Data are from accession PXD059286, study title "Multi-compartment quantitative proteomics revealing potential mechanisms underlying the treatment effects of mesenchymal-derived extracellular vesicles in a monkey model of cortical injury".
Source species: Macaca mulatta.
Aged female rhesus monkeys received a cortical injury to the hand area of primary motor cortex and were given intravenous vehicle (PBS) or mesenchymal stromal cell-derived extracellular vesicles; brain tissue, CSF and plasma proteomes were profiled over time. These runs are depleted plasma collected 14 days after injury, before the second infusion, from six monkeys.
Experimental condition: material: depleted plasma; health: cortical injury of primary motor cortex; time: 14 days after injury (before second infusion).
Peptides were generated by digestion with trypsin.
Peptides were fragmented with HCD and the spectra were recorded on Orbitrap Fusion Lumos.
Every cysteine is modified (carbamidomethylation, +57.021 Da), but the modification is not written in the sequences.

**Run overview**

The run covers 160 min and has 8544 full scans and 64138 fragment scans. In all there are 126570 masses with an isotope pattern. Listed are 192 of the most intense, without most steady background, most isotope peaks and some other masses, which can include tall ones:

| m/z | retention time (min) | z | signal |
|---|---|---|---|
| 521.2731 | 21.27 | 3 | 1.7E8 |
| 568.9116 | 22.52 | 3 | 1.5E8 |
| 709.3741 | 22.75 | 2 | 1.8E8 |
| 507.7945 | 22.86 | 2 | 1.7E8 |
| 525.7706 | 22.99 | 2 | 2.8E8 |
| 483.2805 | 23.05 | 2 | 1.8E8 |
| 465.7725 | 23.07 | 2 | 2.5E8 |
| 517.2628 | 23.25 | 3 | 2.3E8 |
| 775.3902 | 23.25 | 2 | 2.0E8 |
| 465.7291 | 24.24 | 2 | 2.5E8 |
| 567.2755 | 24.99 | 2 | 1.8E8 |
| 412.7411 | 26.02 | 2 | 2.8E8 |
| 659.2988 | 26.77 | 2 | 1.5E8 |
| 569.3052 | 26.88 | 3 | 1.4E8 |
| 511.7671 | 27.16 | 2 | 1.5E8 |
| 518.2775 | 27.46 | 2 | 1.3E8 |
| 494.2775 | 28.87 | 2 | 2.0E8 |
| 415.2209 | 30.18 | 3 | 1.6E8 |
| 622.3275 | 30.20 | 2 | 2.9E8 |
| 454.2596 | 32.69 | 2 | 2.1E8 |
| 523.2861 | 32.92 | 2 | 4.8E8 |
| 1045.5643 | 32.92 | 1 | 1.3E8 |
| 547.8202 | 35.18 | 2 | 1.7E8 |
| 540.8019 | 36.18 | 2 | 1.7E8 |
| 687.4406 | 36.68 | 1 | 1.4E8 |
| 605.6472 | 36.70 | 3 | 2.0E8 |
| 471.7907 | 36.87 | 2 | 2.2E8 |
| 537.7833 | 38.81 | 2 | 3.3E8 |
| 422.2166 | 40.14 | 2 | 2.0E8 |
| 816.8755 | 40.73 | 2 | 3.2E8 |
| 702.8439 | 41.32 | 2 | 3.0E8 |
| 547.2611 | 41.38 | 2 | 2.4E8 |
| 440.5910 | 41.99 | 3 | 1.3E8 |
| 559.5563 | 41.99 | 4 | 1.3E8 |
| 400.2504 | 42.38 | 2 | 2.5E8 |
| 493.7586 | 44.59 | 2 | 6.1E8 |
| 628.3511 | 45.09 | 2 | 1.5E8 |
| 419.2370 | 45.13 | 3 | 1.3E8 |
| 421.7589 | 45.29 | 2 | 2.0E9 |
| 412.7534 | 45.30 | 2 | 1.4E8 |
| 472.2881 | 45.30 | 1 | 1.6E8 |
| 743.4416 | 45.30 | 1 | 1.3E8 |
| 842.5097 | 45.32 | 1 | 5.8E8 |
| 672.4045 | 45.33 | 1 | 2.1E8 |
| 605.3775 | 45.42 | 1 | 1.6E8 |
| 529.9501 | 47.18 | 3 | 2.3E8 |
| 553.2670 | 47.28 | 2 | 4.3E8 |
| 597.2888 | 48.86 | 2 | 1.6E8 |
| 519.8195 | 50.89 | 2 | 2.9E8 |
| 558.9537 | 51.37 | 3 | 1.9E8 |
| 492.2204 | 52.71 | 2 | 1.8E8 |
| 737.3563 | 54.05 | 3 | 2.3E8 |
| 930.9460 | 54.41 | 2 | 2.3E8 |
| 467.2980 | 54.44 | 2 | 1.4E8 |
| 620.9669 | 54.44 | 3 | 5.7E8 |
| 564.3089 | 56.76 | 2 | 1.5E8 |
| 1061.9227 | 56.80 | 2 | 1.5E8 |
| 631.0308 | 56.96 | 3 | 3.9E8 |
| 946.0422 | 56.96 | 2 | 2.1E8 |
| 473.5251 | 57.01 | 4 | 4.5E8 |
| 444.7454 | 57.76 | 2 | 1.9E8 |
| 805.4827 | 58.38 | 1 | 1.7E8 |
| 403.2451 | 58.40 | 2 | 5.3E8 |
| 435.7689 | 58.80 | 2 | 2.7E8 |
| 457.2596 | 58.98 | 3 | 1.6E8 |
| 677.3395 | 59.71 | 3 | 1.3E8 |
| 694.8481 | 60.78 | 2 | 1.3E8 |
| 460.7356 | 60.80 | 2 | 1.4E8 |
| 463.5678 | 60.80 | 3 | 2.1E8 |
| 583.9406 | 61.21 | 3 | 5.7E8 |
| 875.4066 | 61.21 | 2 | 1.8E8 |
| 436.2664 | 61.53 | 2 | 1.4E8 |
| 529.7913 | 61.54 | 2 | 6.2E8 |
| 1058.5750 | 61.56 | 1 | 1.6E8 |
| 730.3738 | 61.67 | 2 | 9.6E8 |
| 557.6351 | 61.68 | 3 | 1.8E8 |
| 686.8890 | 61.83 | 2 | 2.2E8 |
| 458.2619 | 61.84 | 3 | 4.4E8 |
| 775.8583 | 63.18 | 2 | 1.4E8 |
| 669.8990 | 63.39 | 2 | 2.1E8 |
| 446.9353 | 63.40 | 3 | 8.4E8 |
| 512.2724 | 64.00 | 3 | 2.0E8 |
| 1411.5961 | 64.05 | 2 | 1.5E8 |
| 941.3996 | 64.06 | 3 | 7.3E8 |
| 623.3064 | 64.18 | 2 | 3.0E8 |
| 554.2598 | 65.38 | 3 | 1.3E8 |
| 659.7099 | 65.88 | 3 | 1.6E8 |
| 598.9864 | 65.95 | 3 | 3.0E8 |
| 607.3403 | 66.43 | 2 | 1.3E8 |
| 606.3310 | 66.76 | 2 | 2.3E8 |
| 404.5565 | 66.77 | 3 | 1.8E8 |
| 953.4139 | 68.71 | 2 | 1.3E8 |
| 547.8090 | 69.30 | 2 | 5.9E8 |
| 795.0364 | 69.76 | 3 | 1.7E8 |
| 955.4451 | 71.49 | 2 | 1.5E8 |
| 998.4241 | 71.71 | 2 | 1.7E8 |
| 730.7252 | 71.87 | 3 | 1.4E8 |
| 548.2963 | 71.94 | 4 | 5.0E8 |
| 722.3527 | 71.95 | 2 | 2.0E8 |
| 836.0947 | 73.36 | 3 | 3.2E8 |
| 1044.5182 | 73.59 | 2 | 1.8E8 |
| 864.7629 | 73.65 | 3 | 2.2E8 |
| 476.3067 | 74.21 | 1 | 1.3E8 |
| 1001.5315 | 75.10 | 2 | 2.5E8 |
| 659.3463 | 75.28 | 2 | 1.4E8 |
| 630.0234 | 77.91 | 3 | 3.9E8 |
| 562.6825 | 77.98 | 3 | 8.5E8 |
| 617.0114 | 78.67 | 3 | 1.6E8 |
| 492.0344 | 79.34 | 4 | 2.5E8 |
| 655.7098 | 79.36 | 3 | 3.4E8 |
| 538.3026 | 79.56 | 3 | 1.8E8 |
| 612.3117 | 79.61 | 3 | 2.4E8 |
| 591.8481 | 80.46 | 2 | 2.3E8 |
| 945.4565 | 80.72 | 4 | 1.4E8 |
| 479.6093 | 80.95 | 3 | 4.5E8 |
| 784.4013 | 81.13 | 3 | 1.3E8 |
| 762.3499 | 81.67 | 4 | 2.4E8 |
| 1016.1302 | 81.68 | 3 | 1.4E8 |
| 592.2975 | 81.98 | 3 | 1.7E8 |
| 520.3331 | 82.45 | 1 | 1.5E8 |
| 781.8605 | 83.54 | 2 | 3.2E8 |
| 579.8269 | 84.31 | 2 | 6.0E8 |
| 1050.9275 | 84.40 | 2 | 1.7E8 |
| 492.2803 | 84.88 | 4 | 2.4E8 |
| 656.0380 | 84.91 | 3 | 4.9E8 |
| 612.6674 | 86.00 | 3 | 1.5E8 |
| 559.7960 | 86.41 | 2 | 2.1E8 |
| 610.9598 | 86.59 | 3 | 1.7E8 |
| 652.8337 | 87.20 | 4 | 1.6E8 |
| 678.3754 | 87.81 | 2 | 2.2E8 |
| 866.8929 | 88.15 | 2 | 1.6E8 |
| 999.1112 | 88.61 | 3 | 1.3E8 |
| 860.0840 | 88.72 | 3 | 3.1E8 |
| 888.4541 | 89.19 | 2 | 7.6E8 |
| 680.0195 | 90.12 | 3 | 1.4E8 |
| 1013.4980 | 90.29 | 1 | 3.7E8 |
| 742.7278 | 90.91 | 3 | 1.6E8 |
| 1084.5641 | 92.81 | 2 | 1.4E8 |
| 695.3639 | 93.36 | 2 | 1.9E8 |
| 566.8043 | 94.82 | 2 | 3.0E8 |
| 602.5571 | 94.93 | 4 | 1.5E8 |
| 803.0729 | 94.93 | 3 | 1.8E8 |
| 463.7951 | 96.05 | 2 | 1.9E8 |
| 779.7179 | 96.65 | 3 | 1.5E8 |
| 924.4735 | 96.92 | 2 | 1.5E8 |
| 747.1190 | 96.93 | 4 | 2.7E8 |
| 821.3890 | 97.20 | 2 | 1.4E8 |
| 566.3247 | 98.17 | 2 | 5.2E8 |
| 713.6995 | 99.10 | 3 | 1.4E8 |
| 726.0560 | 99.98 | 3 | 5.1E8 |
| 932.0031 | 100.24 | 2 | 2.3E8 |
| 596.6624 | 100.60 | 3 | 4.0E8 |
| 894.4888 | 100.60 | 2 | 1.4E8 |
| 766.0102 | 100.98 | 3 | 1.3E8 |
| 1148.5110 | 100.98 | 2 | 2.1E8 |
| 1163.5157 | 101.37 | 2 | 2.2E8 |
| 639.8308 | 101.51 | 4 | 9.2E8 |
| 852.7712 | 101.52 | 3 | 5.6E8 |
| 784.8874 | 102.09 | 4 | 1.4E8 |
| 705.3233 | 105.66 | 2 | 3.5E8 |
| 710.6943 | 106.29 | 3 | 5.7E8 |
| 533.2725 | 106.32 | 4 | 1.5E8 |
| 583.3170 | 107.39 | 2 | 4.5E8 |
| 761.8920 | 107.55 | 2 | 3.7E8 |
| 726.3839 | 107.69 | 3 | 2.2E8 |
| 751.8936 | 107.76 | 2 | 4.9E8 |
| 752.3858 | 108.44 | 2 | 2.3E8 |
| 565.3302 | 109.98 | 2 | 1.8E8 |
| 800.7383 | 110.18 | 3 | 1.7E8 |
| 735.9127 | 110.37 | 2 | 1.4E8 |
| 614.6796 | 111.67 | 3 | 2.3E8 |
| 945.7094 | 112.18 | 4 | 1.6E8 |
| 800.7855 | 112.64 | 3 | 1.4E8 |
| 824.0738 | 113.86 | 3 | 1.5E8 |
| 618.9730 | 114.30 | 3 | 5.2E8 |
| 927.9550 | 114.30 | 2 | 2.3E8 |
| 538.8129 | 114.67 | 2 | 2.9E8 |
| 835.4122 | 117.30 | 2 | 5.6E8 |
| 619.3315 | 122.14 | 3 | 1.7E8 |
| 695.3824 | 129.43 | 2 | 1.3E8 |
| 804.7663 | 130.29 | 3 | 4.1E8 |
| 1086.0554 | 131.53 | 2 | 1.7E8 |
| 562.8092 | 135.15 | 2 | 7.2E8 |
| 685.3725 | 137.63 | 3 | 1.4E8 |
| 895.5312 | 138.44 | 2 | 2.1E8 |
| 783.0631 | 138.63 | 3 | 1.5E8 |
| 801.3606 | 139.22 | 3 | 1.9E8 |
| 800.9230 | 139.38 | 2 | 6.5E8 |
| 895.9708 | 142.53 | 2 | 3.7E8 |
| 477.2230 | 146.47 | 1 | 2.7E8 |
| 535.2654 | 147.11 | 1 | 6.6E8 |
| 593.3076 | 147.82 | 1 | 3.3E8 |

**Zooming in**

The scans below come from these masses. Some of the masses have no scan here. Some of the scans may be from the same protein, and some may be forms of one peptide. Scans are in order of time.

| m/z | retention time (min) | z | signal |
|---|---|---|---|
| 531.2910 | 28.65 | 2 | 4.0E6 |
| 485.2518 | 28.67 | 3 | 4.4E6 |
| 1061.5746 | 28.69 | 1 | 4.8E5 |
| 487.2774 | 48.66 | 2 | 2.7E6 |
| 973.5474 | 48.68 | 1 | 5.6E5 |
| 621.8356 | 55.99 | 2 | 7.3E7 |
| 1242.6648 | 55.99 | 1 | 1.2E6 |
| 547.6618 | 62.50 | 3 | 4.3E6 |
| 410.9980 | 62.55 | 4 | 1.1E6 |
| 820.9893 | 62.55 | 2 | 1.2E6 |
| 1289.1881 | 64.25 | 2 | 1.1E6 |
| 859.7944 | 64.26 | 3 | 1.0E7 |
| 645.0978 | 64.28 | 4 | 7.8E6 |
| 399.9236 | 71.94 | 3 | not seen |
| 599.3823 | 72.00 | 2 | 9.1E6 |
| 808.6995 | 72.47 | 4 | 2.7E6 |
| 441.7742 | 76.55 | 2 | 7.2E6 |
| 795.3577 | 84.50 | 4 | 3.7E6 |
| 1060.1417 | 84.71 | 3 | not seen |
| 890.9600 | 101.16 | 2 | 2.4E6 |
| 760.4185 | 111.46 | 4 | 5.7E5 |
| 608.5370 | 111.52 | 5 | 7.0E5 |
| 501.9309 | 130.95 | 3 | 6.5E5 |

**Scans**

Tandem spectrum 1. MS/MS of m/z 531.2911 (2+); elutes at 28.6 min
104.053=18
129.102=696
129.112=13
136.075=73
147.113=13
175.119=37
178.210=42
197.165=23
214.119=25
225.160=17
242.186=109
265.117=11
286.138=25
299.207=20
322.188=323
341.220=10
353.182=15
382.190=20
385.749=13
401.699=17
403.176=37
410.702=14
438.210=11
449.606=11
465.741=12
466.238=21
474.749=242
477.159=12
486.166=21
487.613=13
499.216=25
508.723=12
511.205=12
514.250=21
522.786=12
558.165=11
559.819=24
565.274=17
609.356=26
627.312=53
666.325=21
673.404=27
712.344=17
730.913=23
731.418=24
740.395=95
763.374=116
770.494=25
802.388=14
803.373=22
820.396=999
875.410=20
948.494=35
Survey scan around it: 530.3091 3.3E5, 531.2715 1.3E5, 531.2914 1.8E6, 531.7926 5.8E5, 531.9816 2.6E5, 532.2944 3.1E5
Fragment ions:
m/z 175.119: y(1) +R
m/z 322.188: y(2) +F
m/z 565.274: y(4) +QD
m/z 666.325: y(5) +T
m/z 763.374: y(6) +P
m/z 382.190: y(6)²⁺
m/z 820.396: y(7) +G
m/z 410.702: y(7)²⁺
m/z 948.494: y(8) +K
m/z 474.749: y(8)²⁺
m/z 242.186: b(2) +IK
m/z 299.207: b(3) +G
m/z 740.395: b(7)
m/z 802.388: y(7)-H2O
m/z 803.373: y(7)-NH3
m/z 401.699: y(7)-H2O²⁺
m/z 465.741: y(8)-H2O²⁺
m/z 466.238: y(8)-NH3²⁺
m/z 225.160: b(2)-NH3
m/z 129.112: immonium R
Peptide: IKGPTQDFR - 99%

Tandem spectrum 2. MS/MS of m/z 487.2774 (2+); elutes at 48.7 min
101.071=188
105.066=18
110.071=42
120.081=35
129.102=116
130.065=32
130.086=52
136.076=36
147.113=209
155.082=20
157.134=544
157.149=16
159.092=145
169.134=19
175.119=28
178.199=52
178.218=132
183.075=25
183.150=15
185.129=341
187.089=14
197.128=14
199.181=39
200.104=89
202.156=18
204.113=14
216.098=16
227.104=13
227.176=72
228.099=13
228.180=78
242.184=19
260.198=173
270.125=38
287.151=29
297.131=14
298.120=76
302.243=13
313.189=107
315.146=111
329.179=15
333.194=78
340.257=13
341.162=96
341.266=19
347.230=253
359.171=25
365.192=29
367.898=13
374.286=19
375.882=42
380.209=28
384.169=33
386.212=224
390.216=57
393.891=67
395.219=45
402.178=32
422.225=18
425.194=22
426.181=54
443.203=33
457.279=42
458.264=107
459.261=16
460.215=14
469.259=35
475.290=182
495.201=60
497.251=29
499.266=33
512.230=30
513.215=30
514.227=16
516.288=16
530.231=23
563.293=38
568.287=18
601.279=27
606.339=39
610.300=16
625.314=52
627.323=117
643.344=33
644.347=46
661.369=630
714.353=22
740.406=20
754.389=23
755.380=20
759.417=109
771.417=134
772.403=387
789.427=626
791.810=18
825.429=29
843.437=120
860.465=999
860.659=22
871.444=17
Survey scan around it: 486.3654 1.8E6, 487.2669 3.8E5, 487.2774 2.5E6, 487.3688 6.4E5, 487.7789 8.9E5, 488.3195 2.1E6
Fragment ions:
m/z 147.113: y(1) +K
m/z 260.198: y(2) +L
m/z 347.230: y(3) +S
m/z 475.290: y(4) +Q
m/z 661.369: y(5) +W
m/z 789.427: y(6) +Q
m/z 395.219: y(6)²⁺
m/z 860.465: y(7) +A
m/z 185.129: b(2) +IA
m/z 313.189: b(3) +Q
m/z 499.266: b(4) +W
m/z 627.323: b(5) +Q
m/z 714.353: b(6) +S
m/z 129.102: y(1)-H2O
m/z 130.086: y(1)-NH3
m/z 457.279: y(4)-H2O
m/z 458.264: y(4)-NH3
m/z 644.347: y(5)-NH3
m/z 771.417: y(6)-H2O
m/z 772.403: y(6)-NH3
m/z 386.212: y(6)-H2O²⁺
m/z 843.437: y(7)-NH3
m/z 422.225: y(7)-NH3²⁺
m/z 610.300: b(5)-NH3
m/z 157.134: a(2)
m/z 200.104: int(AQ)
m/z 216.098: int(QS)
m/z 287.151: int(QW-CO)
m/z 315.146: int(QW)
m/z 384.169: int(WQS-H2O)
m/z 402.178: int(WQS)
m/z 443.203: int(QWQ)
m/z 101.071: immonium Q
m/z 159.092: immonium W
Peptide: IAQWQSLK - 99%

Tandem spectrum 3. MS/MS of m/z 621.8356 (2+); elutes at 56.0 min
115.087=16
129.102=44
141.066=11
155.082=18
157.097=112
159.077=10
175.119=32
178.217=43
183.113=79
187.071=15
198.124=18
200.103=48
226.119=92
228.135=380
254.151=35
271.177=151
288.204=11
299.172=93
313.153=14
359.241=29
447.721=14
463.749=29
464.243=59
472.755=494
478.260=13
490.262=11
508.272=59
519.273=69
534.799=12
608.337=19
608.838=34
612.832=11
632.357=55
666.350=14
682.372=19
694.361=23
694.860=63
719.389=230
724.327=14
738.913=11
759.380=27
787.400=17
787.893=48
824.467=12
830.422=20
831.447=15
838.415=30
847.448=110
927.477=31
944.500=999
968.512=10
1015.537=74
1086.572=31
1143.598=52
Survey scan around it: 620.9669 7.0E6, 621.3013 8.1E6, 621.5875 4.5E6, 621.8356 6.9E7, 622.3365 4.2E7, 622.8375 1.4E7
Fragment ions:
m/z 175.119: y(1) +R
m/z 288.204: y(2) +L
m/z 359.241: y(3) +A
m/z 519.273: y(4) +C
m/z 632.357: y(5) +L
m/z 719.389: y(6) +S
m/z 847.448: y(7) +Q
m/z 944.500: y(8) +P
m/z 472.755: y(8)²⁺
m/z 1015.537: y(9) +A
m/z 508.272: y(9)²⁺
m/z 1086.572: y(10) +A
m/z 1143.598: y(11) +G
m/z 157.097: b(2) +VG
m/z 228.135: b(3) +A
m/z 299.172: b(4) +A
m/z 271.177: y(2)-NH3
m/z 830.422: y(7)-NH3
m/z 927.477: y(8)-NH3
m/z 463.749: y(8)-H2O²⁺
m/z 464.243: y(8)-NH3²⁺
m/z 129.102: a(2)
m/z 612.832: parent-H2O²⁺
m/z 198.124: int(PQ-CO)
m/z 200.103: int(GAA)
m/z 226.119: int(PQ)
m/z 313.153: int(PQS)
Peptide: VGAAPQSLCALR - 99%

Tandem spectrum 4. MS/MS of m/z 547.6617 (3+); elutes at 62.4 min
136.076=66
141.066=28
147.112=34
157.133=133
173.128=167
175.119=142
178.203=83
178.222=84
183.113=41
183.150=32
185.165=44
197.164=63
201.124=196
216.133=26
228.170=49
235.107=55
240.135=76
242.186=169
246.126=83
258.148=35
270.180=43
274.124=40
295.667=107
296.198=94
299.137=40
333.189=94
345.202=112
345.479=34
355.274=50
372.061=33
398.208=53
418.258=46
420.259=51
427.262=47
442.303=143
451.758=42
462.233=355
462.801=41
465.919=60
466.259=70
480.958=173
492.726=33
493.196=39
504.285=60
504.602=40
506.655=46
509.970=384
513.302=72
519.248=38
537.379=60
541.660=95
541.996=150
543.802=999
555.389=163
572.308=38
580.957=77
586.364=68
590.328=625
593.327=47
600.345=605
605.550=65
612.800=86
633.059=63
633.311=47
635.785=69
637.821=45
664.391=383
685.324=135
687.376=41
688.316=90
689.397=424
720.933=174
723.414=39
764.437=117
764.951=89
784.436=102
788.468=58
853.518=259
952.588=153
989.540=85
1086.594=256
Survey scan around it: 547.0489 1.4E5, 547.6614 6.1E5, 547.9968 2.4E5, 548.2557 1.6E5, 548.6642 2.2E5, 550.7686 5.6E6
Fragment ions:
m/z 175.119: y(1) +R
m/z 333.189: y(3) +SA
m/z 462.233: y(4) +E
m/z 590.328: y(5) +K
m/z 295.667: y(5)²⁺
m/z 689.397: y(6) +V
m/z 345.202: y(6)²⁺
m/z 788.468: y(7) +V
m/z 451.758: y(8)²⁺ +N
m/z 989.540: y(9) +S
m/z 1086.594: y(10) +P
m/z 543.802: y(10)²⁺
m/z 600.345: y(11)²⁺ +L
m/z 664.391: y(12)²⁺ +K
m/z 720.933: y(13)²⁺ +L
m/z 480.958: y(13)³⁺
m/z 509.970: y(14)³⁺ +S
m/z 201.124: b(2) +LS
m/z 442.303: b(4) +LK
m/z 555.389: b(5) +L
m/z 853.518: b(8) +PSN
m/z 427.262: b(8)²⁺
m/z 952.588: b(9) +V
m/z 183.113: b(2)-H2O
m/z 296.198: b(3)-H2O
m/z 537.379: b(5)-H2O
m/z 418.258: b(8)-H2O²⁺
m/z 173.128: a(2)
m/z 541.660: parent-H2O³⁺
m/z 228.170: int(VK)
m/z 240.135: int(KE-H2O)
m/z 242.186: int(LK)
m/z 258.148: int(KE)
m/z 299.137: int(PSN)
m/z 355.274: int(LKL)
m/z 398.208: int(PSNV)
m/z 541.996: parent-H2O³⁺+i
Peptide: LSLKLPSNVVKESAR - 99%

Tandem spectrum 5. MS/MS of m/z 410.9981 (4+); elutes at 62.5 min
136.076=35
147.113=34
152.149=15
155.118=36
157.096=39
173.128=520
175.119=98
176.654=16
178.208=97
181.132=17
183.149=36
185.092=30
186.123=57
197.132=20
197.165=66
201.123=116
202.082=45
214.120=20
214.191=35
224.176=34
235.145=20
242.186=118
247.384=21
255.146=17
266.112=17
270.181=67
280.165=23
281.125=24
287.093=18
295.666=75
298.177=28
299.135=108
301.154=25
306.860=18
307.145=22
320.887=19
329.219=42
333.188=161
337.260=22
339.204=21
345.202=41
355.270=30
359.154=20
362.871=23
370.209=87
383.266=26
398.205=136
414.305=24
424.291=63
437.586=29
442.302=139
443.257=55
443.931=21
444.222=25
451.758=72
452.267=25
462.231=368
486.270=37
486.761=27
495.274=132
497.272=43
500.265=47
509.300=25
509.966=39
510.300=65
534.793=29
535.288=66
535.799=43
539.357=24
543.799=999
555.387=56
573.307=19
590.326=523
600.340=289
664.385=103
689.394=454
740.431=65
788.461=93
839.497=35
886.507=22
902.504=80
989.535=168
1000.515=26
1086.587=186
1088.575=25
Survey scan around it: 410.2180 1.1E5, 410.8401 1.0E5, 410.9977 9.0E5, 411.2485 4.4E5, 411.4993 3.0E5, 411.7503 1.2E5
Same neutral mass as scan 4, at another charge and at about the same time. Recurring here: that scan's y(7), y(8)²⁺, y(9), y(10), y(10)²⁺, y(11)²⁺, y(12)²⁺ and y(14)³⁺.
Fragment ions:
m/z 175.119: y(1) +R
m/z 333.188: y(3) +SA
m/z 462.231: y(4) +E
m/z 590.326: y(5) +K
m/z 295.666: y(5)²⁺
m/z 689.394: y(6) +V
m/z 345.202: y(6)²⁺
m/z 788.461: y(7) +V
m/z 902.504: y(8) +N
m/z 451.758: y(8)²⁺
m/z 989.535: y(9) +S
m/z 495.274: y(9)²⁺
m/z 1086.587: y(10) +P
m/z 543.799: y(10)²⁺
m/z 362.871: y(10)³⁺
m/z 600.340: y(11)²⁺ +L
m/z 664.385: y(12)²⁺ +K
m/z 443.257: y(12)³⁺
m/z 509.966: y(14)³⁺ +SL
m/z 201.123: b(2) +LS
m/z 442.302: b(4) +LK
m/z 555.387: b(5) +L
m/z 444.222: y(4)-H2O
m/z 486.270: y(9)-H2O²⁺
m/z 486.761: y(9)-NH3²⁺
m/z 534.793: y(10)-H2O²⁺
m/z 535.288: y(10)-NH3²⁺
m/z 424.291: b(4)-H2O
m/z 173.128: a(2)
m/z 414.305: a(4)
m/z 157.096: int(PS-CO)
m/z 185.092: int(PS)
m/z 186.123: int(NV-CO)
m/z 202.082: int(SN)
m/z 214.120: int(NV)
m/z 214.191: int(LK-CO)
m/z 242.186: int(LK)
m/z 280.165: int(LPS-H2O)
m/z 281.125: int(PSN-H2O)
m/z 298.177: int(LPS)
m/z 299.135: int(PSN)
m/z 329.219: int(SLK)
m/z 355.270: int(LKL)
m/z 398.205: int(PSNV)
m/z 497.272: int(PSNVV)
m/z 510.300: y(14)³⁺+i
Peptide: LSLKLPSNVVKESAR - 99%

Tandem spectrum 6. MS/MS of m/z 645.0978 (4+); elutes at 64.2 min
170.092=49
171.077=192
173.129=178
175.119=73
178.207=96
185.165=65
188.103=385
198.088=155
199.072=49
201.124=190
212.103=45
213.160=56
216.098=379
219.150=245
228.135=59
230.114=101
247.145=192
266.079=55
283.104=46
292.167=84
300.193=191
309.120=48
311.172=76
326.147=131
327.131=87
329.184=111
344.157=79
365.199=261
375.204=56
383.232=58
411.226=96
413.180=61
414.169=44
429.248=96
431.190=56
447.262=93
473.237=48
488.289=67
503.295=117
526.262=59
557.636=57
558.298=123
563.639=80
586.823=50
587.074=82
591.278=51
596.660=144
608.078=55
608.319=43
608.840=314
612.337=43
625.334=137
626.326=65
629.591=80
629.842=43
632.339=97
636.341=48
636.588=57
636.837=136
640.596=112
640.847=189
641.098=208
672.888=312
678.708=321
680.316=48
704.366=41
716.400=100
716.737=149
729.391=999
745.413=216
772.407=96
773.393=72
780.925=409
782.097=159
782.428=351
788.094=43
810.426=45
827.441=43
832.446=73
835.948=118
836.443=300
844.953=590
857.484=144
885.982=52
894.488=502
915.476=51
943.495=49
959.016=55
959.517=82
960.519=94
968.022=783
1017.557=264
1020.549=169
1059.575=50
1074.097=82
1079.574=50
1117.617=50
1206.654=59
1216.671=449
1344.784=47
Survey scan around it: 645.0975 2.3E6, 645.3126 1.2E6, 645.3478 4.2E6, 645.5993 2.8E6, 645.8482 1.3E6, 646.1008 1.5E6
Fragment ions:
m/z 175.119: y(1) +R
m/z 503.295: y(4) +QTV
m/z 632.339: y(5) +E
m/z 729.391: y(6) +P
m/z 365.199: y(6)²⁺
m/z 857.484: y(7) +K
m/z 429.248: y(7)²⁺
m/z 1020.549: y(8) +Y
m/z 1216.671: y(10) +PV
m/z 608.840: y(10)²⁺
m/z 672.888: y(11)²⁺ +K
m/z 780.925: y(13)²⁺ +TD
m/z 844.953: y(14)²⁺ +Q
m/z 563.639: y(14)³⁺
m/z 894.488: y(15)²⁺ +V
m/z 596.660: y(15)³⁺
m/z 968.022: y(16)²⁺ +F
m/z 678.708: y(17)³⁺ +V
m/z 1074.097: y(18)²⁺ +L
m/z 716.400: y(18)³⁺
m/z 1117.617: y(19)²⁺ +S
m/z 745.413: y(19)³⁺
m/z 788.094: y(20)³⁺ +Q
m/z 216.098: b(2) +NT
m/z 344.157: b(3) +Q
m/z 431.190: b(4) +S
m/z 835.948: y(14)-H2O²⁺
m/z 836.443: y(14)-NH3²⁺
m/z 885.982: y(15)-NH3²⁺
m/z 959.016: y(16)-H2O²⁺
m/z 959.517: y(16)-NH3²⁺
m/z 198.088: b(2)-H2O
m/z 199.072: b(2)-NH3
m/z 326.147: b(3)-H2O
m/z 327.131: b(3)-NH3
m/z 413.180: b(4)-H2O
m/z 526.262: b(5)-H2O
m/z 625.334: b(6)-H2O
m/z 772.407: b(7)-H2O
m/z 188.103: a(2)
m/z 640.596: parent-H2O⁴⁺
m/z 640.847: parent-NH3⁴⁺
m/z 173.129: int(SL-CO)
m/z 185.165: int(LV-CO)
m/z 201.124: int(SL)
m/z 212.103: int(TQ-H2O)
m/z 213.160: int(LV)
m/z 219.150: int(VF-CO)
m/z 228.135: int(VQ)
m/z 230.114: int(TQ)
m/z 247.145: int(VF)
m/z 292.167: int(YK)
m/z 300.193: int(SLV)
m/z 311.172: int(QSL-H2O)
m/z 329.184: int(QSL)
m/z 375.204: int(FVQ)
m/z 447.262: int(SLVF)
m/z 473.237: int(QTDK)
m/z 488.289: int(KPVY)
m/z 641.098: parent-NH3⁴⁺+i
m/z 716.737: y(18)³⁺+i
Peptide: NTQSLVFVQTDKPVYKPEQTVR - 99%

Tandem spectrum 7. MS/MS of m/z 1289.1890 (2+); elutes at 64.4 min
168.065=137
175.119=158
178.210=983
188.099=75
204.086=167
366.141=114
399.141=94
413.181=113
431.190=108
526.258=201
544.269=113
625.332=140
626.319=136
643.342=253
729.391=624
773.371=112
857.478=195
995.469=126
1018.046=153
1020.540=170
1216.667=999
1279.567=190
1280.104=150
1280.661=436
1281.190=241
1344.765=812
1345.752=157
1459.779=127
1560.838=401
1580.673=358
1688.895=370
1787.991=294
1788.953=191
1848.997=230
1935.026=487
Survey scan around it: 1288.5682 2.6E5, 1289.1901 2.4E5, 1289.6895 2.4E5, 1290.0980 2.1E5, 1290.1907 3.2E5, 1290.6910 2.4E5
Same neutral mass as scan 6, in a different charge state and at about the same time. Recurring here: scan 6's b(4), y(1), y(6), y(7), y(8) and y(10).
Fragment ions:
m/z 175.119: y(1) +R
m/z 729.391: y(6)
m/z 857.478: y(7) +K
m/z 1020.540: y(8) +Y
m/z 1216.667: y(10) +PV
m/z 1344.765: y(11) +K
m/z 1459.779: y(12) +D
m/z 1560.838: y(13) +T
m/z 1688.895: y(14) +Q
m/z 1787.991: y(15) +V
m/z 1935.026: y(16) +F
m/z 431.190: b(4)
m/z 544.269: b(5) +L
m/z 643.342: b(6) +V
m/z 1848.997: b(16)
m/z 413.181: b(4)-H2O
m/z 526.258: b(5)-H2O
m/z 625.332: b(6)-H2O
m/z 626.319: b(6)-NH3
m/z 773.371: b(7)-NH3
m/z 188.099: a(2)
m/z 1280.661: parent-NH3²⁺
Peptide: NTQSLVFVQTDKPVYKPEQTVR - 99%

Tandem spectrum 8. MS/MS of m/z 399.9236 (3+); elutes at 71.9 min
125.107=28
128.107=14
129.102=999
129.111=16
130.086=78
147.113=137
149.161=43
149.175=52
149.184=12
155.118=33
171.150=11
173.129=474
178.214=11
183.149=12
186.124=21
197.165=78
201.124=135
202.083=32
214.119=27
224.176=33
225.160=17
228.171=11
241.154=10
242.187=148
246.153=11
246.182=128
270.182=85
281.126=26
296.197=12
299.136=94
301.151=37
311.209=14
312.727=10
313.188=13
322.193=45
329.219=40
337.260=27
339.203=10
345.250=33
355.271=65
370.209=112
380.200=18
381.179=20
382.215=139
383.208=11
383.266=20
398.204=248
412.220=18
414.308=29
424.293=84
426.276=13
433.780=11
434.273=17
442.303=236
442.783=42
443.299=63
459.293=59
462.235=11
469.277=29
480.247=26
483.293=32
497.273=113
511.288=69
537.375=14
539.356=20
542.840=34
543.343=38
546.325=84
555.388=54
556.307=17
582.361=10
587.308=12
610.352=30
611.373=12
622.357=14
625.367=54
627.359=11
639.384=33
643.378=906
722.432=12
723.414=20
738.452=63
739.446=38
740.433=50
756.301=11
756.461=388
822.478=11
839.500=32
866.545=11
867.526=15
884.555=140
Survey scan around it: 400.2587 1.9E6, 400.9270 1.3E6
Relative to scan 4, the neutral mass is about 443.21 Da lighter. Shared peaks include scan 4's b(2), b(4) and b(5). Moved by the same mass: scan 4's y(5) to 147.113 (y(1) here), y(6) to 246.182 (y(2) here), y(7) to 345.250 (y(3) here), y(9) to 546.325 (y(5) here), y(10) to 643.378 (y(6) here).
Fragment ions:
m/z 147.113: y(1) +K
m/z 246.182: y(2) +V
m/z 345.250: y(3) +V
m/z 173.129: y(3)²⁺
m/z 459.293: y(4) +N
m/z 546.325: y(5) +S
m/z 643.378: y(6) +P
m/z 322.193: y(6)²⁺
m/z 756.461: y(7) +L
m/z 884.555: y(8) +K
m/z 442.783: y(8)²⁺
m/z 542.840: y(10)²⁺ +SL
m/z 201.124: b(2) +LS
m/z 442.303: b(4) +LK
m/z 555.388: b(5) +L
m/z 129.102: y(1)-H2O
m/z 130.086: y(1)-NH3
m/z 228.171: y(2)-H2O
m/z 625.367: y(6)-H2O
m/z 313.188: y(6)-H2O²⁺
m/z 738.452: y(7)-H2O
m/z 866.545: y(8)-H2O
m/z 867.526: y(8)-NH3
m/z 433.780: y(8)-H2O²⁺
m/z 434.273: y(8)-NH3²⁺
m/z 296.197: b(3)-H2O
m/z 424.293: b(4)-H2O
m/z 537.375: b(5)-H2O
m/z 414.308: a(4)
m/z 186.124: int(NV-CO)
m/z 202.083: int(SN)
m/z 214.119: int(NV)
m/z 242.187: int(LK)
m/z 281.126: int(PSN-H2O)
m/z 299.136: int(PSN)
m/z 301.151: int(SNV)
m/z 311.209: int(SLK-H2O)
m/z 329.219: int(SLK)
m/z 355.271: int(LKL)
m/z 398.204: int(PSNV)
m/z 412.220: int(LPSN)
m/z 497.273: int(PSNVV)
m/z 543.343: y(10)²⁺+i
Peptide: LSLKLPSNVVK - 99%

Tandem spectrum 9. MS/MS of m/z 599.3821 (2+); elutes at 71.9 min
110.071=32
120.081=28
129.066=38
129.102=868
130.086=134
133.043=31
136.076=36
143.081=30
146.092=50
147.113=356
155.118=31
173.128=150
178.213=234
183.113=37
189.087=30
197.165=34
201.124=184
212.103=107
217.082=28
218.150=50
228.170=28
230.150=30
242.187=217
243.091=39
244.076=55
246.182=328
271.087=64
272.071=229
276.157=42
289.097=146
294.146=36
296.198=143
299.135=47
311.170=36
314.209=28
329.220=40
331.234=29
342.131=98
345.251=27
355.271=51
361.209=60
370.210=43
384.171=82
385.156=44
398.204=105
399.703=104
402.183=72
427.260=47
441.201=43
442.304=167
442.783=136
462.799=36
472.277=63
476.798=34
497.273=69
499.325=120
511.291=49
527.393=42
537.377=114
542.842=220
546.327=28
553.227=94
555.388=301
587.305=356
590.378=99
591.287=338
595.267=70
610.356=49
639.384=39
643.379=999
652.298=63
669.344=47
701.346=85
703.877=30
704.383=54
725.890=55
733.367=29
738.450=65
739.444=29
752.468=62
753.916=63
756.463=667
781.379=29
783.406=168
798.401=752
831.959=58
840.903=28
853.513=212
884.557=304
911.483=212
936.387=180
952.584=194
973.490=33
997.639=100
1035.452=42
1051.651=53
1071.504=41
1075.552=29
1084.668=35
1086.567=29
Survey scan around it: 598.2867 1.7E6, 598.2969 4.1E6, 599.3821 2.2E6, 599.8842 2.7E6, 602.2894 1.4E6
The same neutral mass as scan 8, in a different charge state and at about the same time. The peaks in common include that scan's y(2), y(3), y(5), y(6), y(7), y(8), y(8)²⁺ and y(10)²⁺.
Fragment ions:
m/z 147.113: y(1) +K
m/z 246.182: y(2) +V
m/z 345.251: y(3) +V
m/z 546.327: y(5) +SN
m/z 643.379: y(6) +P
m/z 756.463: y(7) +L
m/z 884.557: y(8) +K
m/z 442.783: y(8)²⁺
m/z 997.639: y(9) +L
m/z 499.325: y(9)²⁺
m/z 1084.668: y(10) +S
m/z 542.842: y(10)²⁺
m/z 201.124: b(2) +LS
m/z 314.209: b(3) +L
m/z 442.304: b(4) +K
m/z 555.388: b(5) +L
m/z 853.513: b(8) +PSN
m/z 427.260: b(8)²⁺
m/z 952.584: b(9) +V
m/z 476.798: b(9)²⁺
m/z 1051.651: b(10) +V
m/z 129.102: y(1)-H2O
m/z 130.086: y(1)-NH3
m/z 228.170: y(2)-H2O
m/z 738.450: y(7)-H2O
m/z 183.113: b(2)-H2O
m/z 296.198: b(3)-H2O
m/z 537.377: b(5)-H2O
m/z 173.128: a(2)
m/z 527.393: a(5)
m/z 590.378: parent-H2O²⁺
m/z 242.187: int(LK)
m/z 299.135: int(PSN)
m/z 329.220: int(SLK)
m/z 355.271: int(LKL)
m/z 398.204: int(PSNV)
m/z 497.273: int(PSNVV)
Peptide: LSLKLPSNVVK - 99%

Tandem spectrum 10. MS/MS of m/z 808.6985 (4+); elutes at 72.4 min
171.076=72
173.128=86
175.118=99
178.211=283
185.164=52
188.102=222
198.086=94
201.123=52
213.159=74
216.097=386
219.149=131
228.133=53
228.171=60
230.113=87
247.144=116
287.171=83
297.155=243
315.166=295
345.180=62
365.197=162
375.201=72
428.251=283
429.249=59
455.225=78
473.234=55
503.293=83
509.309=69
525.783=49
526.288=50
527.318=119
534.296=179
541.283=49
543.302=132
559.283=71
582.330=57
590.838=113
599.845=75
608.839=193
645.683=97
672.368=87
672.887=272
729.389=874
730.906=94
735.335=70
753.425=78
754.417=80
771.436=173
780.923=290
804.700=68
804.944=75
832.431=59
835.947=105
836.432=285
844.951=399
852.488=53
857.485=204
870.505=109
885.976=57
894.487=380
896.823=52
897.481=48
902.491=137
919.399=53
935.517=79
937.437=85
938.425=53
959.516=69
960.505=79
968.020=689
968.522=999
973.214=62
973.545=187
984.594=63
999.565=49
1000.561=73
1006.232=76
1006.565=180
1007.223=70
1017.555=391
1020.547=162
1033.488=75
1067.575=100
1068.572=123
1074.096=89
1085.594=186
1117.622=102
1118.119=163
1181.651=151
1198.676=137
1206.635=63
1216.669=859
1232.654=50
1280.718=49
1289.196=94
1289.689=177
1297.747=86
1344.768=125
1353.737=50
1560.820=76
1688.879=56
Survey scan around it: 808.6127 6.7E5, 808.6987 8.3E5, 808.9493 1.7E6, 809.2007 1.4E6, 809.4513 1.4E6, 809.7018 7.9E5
Compared with scan 7, the neutral mass is about 654.40 Da heavier. Shared peaks include scan 7's y(1), y(6), y(7), y(8), y(10) and y(11). Shifted by that mass: that scan's b(4) to 1085.594 (b(10) here), b(5) to 1198.676 (b(11) here), b(6) to 1297.747 (b(12) here).
Fragment ions:
m/z 175.118: y(1) +R
m/z 503.293: y(4) +QTV
m/z 729.389: y(6) +PE
m/z 365.197: y(6)²⁺
m/z 857.485: y(7) +K
m/z 429.249: y(7)²⁺
m/z 1020.547: y(8) +Y
m/z 1216.669: y(10) +PV
m/z 608.839: y(10)²⁺
m/z 1344.768: y(11) +K
m/z 672.887: y(11)²⁺
m/z 780.923: y(13)²⁺ +TD
m/z 844.951: y(14)²⁺ +Q
m/z 894.487: y(15)²⁺ +V
m/z 968.020: y(16)²⁺ +F
m/z 645.683: y(16)³⁺
m/z 1017.555: y(17)²⁺ +V
m/z 1074.096: y(18)²⁺ +L
m/z 1117.622: y(19)²⁺ +S
m/z 1181.651: y(20)²⁺ +Q
m/z 1289.196: y(22)²⁺ +NT
m/z 902.491: y(23)³⁺ +K
m/z 935.517: y(24)³⁺ +V
m/z 973.214: y(25)³⁺ +L
m/z 1006.232: y(26)³⁺ +V
m/z 216.097: b(2) +NT
m/z 315.166: b(3) +V
m/z 428.251: b(4) +L
m/z 527.318: b(5) +V
m/z 870.505: b(8) +KNT
m/z 1085.594: b(10) +QS
m/z 543.302: b(10)²⁺
m/z 1198.676: b(11) +L
m/z 599.845: b(11)²⁺
m/z 1297.747: b(12) +V
m/z 835.947: y(14)-H2O²⁺
m/z 836.432: y(14)-NH3²⁺
m/z 885.976: y(15)-NH3²⁺
m/z 959.516: y(16)-NH3²⁺
m/z 198.086: b(2)-H2O
m/z 297.155: b(3)-H2O
m/z 509.309: b(5)-H2O
m/z 852.488: b(8)-H2O
m/z 1067.575: b(10)-H2O
m/z 1068.572: b(10)-NH3
m/z 534.296: b(10)-H2O²⁺
m/z 590.838: b(11)-H2O²⁺
m/z 1280.718: b(12)-NH3
m/z 999.565: b(18)-H2O²⁺
m/z 188.102: a(2)
m/z 287.171: a(3)
m/z 173.128: int(TV-CO)
m/z 185.164: int(VL-CO)
m/z 201.123: int(TV)
m/z 213.159: int(VL)
m/z 219.149: int(VF-CO)
m/z 228.133: int(VQ)
m/z 228.171: int(VK)
m/z 230.113: int(TQ)
m/z 247.144: int(VF)
m/z 375.201: int(FVQ)
m/z 473.234: int(QTDK)
m/z 968.522: y(16)²⁺+i
m/z 973.545: y(25)³⁺+i
m/z 1006.565: y(26)³⁺+i
m/z 1118.119: y(19)²⁺+i
m/z 1289.689: y(22)²⁺+i
Peptide: NTVLVKNTQSLVFVQTDKPVYKPEQTVR - 99%

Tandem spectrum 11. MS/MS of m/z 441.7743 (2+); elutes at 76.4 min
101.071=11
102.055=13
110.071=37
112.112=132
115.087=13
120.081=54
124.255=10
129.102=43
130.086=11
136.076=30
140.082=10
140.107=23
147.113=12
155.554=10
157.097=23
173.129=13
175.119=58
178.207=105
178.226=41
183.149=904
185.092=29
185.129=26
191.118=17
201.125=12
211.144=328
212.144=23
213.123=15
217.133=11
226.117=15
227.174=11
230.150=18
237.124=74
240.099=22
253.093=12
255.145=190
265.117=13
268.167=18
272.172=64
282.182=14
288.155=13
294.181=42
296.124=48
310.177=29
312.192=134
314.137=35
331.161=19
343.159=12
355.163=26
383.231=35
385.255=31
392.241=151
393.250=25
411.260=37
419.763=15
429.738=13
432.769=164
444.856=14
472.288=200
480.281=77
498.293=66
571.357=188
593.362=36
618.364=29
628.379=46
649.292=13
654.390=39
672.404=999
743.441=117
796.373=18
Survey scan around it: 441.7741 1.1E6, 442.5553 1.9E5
Fragment ions: -
Peptide: unassigned

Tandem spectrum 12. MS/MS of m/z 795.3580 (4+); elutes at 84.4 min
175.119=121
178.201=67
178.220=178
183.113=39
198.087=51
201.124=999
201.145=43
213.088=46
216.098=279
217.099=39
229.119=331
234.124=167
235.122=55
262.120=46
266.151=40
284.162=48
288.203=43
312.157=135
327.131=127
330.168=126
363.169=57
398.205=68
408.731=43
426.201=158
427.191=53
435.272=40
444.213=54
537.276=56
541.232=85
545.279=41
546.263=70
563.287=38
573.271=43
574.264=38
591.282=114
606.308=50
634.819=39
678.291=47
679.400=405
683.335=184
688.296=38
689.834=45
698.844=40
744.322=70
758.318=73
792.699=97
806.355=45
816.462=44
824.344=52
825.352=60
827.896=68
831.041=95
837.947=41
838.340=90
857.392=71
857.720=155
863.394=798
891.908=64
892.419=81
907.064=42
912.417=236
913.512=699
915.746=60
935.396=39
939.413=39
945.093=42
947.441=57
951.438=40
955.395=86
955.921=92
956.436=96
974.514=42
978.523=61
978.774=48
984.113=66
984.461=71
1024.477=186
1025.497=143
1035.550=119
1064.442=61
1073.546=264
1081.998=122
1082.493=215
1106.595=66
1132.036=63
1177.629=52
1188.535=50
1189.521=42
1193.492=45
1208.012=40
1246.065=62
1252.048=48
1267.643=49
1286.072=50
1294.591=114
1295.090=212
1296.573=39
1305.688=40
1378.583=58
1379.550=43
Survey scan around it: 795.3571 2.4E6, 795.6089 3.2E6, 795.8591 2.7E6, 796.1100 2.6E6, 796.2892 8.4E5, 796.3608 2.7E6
Fragment ions:
m/z 175.119: y(1) +R
m/z 288.203: y(2) +I
m/z 435.272: y(3) +F
m/z 679.400: y(5) +PF
m/z 816.462: y(6) +H
m/z 408.731: y(6)²⁺
m/z 913.512: y(7) +P
m/z 1073.546: y(8) +C
m/z 537.276: y(8)²⁺
m/z 1267.643: y(10) +GH
m/z 891.908: y(14)²⁺
m/z 1024.477: y(16)²⁺ +HQ
m/z 1081.998: y(17)²⁺ +D
m/z 1188.535: y(19)²⁺ +NV
m/z 792.699: y(19)³⁺
m/z 1246.065: y(20)²⁺ +D
m/z 831.041: y(20)³⁺
m/z 1294.591: y(21)²⁺ +P
m/z 863.394: y(21)³⁺
m/z 912.417: y(22)³⁺ +F
m/z 984.113: y(24)³⁺ +TN
m/z 229.119: b(2) +DL
m/z 330.168: b(3) +T
m/z 444.213: b(4) +N
m/z 591.282: b(5) +F
m/z 689.834: y(11)-NH3²⁺
m/z 947.441: y(15)-NH3²⁺
m/z 1286.072: y(21)-NH3²⁺
m/z 312.157: b(3)-H2O
m/z 426.201: b(4)-H2O
m/z 427.191: b(4)-NH3
m/z 573.271: b(5)-H2O
m/z 574.264: b(5)-NH3
m/z 201.124: a(2)
m/z 563.287: a(5)
m/z 198.087: int(TN-H2O)
m/z 213.088: int(PD)
m/z 216.098: int(TN)
m/z 234.124: int(NF-CO)
m/z 235.122: int(PH)
m/z 262.120: int(NF)
m/z 327.131: int(PDN)
m/z 363.169: int(TNF)
m/z 541.232: int(PDNVD)
m/z 678.291: int(PDNVDH)
m/z 1082.493: y(17)²⁺+i
m/z 1295.090: y(21)²⁺+i
Peptide: DLTNFPDNVDHQEEEQGHCPHPFFIR - 99%

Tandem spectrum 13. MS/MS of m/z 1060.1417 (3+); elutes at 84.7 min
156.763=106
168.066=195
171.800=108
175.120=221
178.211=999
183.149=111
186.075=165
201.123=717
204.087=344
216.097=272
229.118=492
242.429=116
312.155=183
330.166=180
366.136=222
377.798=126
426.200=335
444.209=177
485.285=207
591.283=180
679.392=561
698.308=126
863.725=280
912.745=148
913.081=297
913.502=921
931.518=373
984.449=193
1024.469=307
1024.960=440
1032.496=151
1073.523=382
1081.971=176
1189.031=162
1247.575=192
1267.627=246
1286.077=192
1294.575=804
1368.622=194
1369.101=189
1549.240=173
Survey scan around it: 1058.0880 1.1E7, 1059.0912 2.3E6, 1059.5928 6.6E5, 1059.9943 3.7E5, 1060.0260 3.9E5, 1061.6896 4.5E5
The same neutral mass as scan 12, at another charge and at about the same time. Shared peaks include scan 12's b(5), y(1), y(5), y(7), y(8), y(10), y(16)²⁺ and y(21)²⁺.
Fragment ions:
m/z 175.120: y(1) +R
m/z 679.392: y(5)
m/z 913.502: y(7) +PH
m/z 1073.523: y(8) +C
m/z 1267.627: y(10) +GH
m/z 1024.469: y(16)²⁺
m/z 1081.971: y(17)²⁺ +D
m/z 1294.575: y(21)²⁺
m/z 229.118: b(2) +DL
m/z 330.166: b(3) +T
m/z 444.209: b(4) +N
m/z 591.283: b(5) +F
m/z 1286.077: y(21)-NH3²⁺
m/z 312.155: b(3)-H2O
m/z 426.200: b(4)-H2O
m/z 201.123: a(2)
m/z 216.097: int(TN)
Peptide: DLTNFPDNVDHQEEEQGHCPHPFFIR - 90%

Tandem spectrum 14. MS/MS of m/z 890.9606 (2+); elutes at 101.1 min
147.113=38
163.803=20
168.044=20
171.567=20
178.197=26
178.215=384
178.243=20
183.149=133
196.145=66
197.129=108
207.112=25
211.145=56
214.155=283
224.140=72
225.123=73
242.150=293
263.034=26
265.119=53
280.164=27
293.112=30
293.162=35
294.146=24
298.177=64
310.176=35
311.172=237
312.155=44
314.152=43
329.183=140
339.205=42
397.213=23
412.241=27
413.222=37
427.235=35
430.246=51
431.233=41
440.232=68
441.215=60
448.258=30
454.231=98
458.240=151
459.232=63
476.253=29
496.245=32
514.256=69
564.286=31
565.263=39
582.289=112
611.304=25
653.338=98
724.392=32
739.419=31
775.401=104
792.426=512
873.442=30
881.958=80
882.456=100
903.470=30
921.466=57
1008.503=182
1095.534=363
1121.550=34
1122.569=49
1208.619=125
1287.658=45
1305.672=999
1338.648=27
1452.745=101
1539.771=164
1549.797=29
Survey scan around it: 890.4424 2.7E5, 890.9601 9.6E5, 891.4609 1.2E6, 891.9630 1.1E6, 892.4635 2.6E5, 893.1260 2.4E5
Fragment ions:
m/z 147.113: y(1) +K
m/z 310.176: y(2) +Y
m/z 397.213: y(3) +S
m/z 454.231: y(4) +G
m/z 582.289: y(5) +Q
m/z 792.426: y(7) +PI
m/z 921.466: y(8) +E
m/z 1008.503: y(9) +S
m/z 1095.534: y(10) +S
m/z 1208.619: y(11) +L
m/z 1305.672: y(12) +P
m/z 653.338: y(12)²⁺
m/z 1452.745: y(13) +F
m/z 1539.771: y(14) +S
m/z 242.150: b(2) +QL
m/z 329.183: b(3) +S
m/z 476.253: b(4) +F
m/z 565.263: y(5)-NH3
m/z 775.401: y(7)-NH3
m/z 496.245: y(9)-NH3²⁺
m/z 1287.658: y(12)-H2O
m/z 224.140: b(2)-H2O
m/z 225.123: b(2)-NH3
m/z 311.172: b(3)-H2O
m/z 312.155: b(3)-NH3
m/z 458.240: b(4)-H2O
m/z 214.155: a(2)
m/z 448.258: a(4)
m/z 881.958: parent-H2O²⁺
m/z 882.456: parent-NH3²⁺
m/z 183.149: int(PL-CO)
m/z 211.145: int(PL)
m/z 280.164: int(PLS-H2O)
m/z 298.177: int(PLS)
m/z 339.205: int(PIQ)
m/z 611.304: int(PLSSEP)
Peptide: QLSFPLSSEPIQGSYK - 99%

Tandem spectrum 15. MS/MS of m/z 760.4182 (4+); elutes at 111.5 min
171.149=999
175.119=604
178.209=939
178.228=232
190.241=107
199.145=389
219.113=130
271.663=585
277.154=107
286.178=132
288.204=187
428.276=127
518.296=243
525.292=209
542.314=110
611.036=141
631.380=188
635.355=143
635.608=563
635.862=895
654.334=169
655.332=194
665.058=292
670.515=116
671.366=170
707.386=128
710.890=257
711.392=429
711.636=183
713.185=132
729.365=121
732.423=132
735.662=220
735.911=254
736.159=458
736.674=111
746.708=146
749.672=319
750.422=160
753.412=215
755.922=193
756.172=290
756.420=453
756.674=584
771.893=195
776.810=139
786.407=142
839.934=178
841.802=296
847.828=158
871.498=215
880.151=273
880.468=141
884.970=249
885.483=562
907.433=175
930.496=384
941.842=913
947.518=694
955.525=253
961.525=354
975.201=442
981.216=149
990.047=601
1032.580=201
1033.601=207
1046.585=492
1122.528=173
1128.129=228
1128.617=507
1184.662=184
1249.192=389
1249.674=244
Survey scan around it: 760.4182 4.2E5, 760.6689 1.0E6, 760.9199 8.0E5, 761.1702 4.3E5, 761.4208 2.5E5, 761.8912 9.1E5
Fragment ions:
m/z 175.119: y(1) +R
m/z 428.276: y(3) +PR
m/z 542.314: y(4) +N
m/z 271.663: y(4)²⁺
m/z 671.366: y(5) +E
m/z 947.518: y(7) +YL
m/z 635.862: y(10)²⁺ +PLI
m/z 665.058: y(16)³⁺
m/z 885.483: y(21)³⁺
m/z 710.890: y(23)⁴⁺ +SV
m/z 199.145: b(2) +VV
m/z 286.178: b(3) +S
m/z 771.893: b(13)²⁺
m/z 884.970: b(15)²⁺ +LI
m/z 990.047: b(17)²⁺ +PL
m/z 1046.585: b(18)²⁺ +I
m/z 1128.129: b(19)²⁺ +Y
m/z 1184.662: b(20)²⁺ +L
m/z 1249.192: b(21)²⁺ +E
m/z 955.525: b(24)³⁺ +NPR
m/z 525.292: y(4)-NH3
m/z 654.334: y(5)-NH3
m/z 930.496: y(7)-NH3
m/z 171.149: a(2)
m/z 755.922: parent-H2O⁴⁺
m/z 756.172: parent-NH3⁴⁺
m/z 756.420: parent-NH3⁴⁺+i
m/z 756.674: parent-NH3⁴⁺+2i
Peptide: VVSVDENFRPRNELIPLIYLENPRR - 99%

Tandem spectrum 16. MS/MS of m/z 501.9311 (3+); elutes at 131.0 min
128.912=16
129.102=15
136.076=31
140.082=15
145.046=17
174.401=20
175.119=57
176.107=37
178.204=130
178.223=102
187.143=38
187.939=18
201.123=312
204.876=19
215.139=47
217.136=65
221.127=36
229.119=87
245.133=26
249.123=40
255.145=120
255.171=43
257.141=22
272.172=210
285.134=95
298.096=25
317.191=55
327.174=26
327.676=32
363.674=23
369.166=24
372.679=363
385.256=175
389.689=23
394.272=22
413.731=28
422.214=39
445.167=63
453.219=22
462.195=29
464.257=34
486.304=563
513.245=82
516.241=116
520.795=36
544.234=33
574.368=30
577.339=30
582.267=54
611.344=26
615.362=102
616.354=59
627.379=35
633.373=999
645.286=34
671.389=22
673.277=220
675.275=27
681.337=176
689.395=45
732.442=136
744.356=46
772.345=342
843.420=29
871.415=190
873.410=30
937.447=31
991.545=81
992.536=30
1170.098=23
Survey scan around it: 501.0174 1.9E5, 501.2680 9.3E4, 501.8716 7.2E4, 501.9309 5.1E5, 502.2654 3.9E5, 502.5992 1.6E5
Fragment ions: -
Peptide: not identified

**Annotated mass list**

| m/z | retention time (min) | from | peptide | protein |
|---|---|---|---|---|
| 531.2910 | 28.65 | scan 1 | IKGPTQDFR | PZP alpha-2-macroglobulin like (A0A1D5QF45) |
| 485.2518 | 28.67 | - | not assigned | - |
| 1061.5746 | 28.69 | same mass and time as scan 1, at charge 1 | IKGPTQDFR | PZP alpha-2-macroglobulin like (A0A1D5QF45) |
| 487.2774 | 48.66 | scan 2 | IAQWQSLK | PZP alpha-2-macroglobulin like (A0A1D5QF45) |
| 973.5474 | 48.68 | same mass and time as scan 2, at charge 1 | IAQWQSLK | PZP alpha-2-macroglobulin like (A0A1D5QF45) |
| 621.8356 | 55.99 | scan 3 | VGAAPQSLCALR | PZP alpha-2-macroglobulin like (A0A1D5QF45) |
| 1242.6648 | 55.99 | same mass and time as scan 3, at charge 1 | VGAAPQSLCALR | PZP alpha-2-macroglobulin like (A0A1D5QF45) |
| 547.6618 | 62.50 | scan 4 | LSLKLPSNVVKESAR | PZP alpha-2-macroglobulin like (A0A1D5QF45) |
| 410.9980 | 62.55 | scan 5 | LSLKLPSNVVKESAR | PZP alpha-2-macroglobulin like (A0A1D5QF45) |
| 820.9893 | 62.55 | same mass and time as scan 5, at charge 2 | LSLKLPSNVVKESAR | PZP alpha-2-macroglobulin like (A0A1D5QF45) |
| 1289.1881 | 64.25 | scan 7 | NTQSLVFVQTDKPVYKPEQTVR | PZP alpha-2-macroglobulin like (A0A1D5QF45) |
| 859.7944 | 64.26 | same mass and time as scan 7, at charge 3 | NTQSLVFVQTDKPVYKPEQTVR | PZP alpha-2-macroglobulin like (A0A1D5QF45) |
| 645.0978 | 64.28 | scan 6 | NTQSLVFVQTDKPVYKPEQTVR | PZP alpha-2-macroglobulin like (A0A1D5QF45) |
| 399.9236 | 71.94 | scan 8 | LSLKLPSNVVK | PZP alpha-2-macroglobulin like (A0A1D5QF45) |
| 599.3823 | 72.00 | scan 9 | LSLKLPSNVVK | PZP alpha-2-macroglobulin like (A0A1D5QF45) |
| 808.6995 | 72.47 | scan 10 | NTVLVKNTQSLVFVQTDKPVYKPEQTVR | PZP alpha-2-macroglobulin like (A0A1D5QF45) |
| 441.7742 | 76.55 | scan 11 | not assigned | - |
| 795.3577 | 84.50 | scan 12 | DLTNFPDNVDHQEEEQGHCPHPFFIR | PZP alpha-2-macroglobulin like (A0A1D5QF45) |
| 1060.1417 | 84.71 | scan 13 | DLTNFPDNVDHQEEEQGHCPHPFFIR | PZP alpha-2-macroglobulin like (A0A1D5QF45) |
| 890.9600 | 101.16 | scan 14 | QLSFPLSSEPIQGSYK | PZP alpha-2-macroglobulin like (A0A1D5QF45) |
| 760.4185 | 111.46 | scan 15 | VVSVDENFRPRNELIPLIYLENPRR | PZP alpha-2-macroglobulin like (A0A1D5QF45) |
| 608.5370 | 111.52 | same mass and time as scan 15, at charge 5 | VVSVDENFRPRNELIPLIYLENPRR | PZP alpha-2-macroglobulin like (A0A1D5QF45) |
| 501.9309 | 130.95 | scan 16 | not assigned | - |

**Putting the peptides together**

- Scans 1, 2, 3, 4, 5, 6, 7, 8, 9, 10, 12, 13, 14 and 15: 10 peptides of PZP alpha-2-macroglobulin like (LOC100430319, A0A1D5QF45). These scans cover residues 106-114, 117-144, 147-171, 174-181, 188-203, 583-594, 622-647 and 938-952 of its 1483 residues.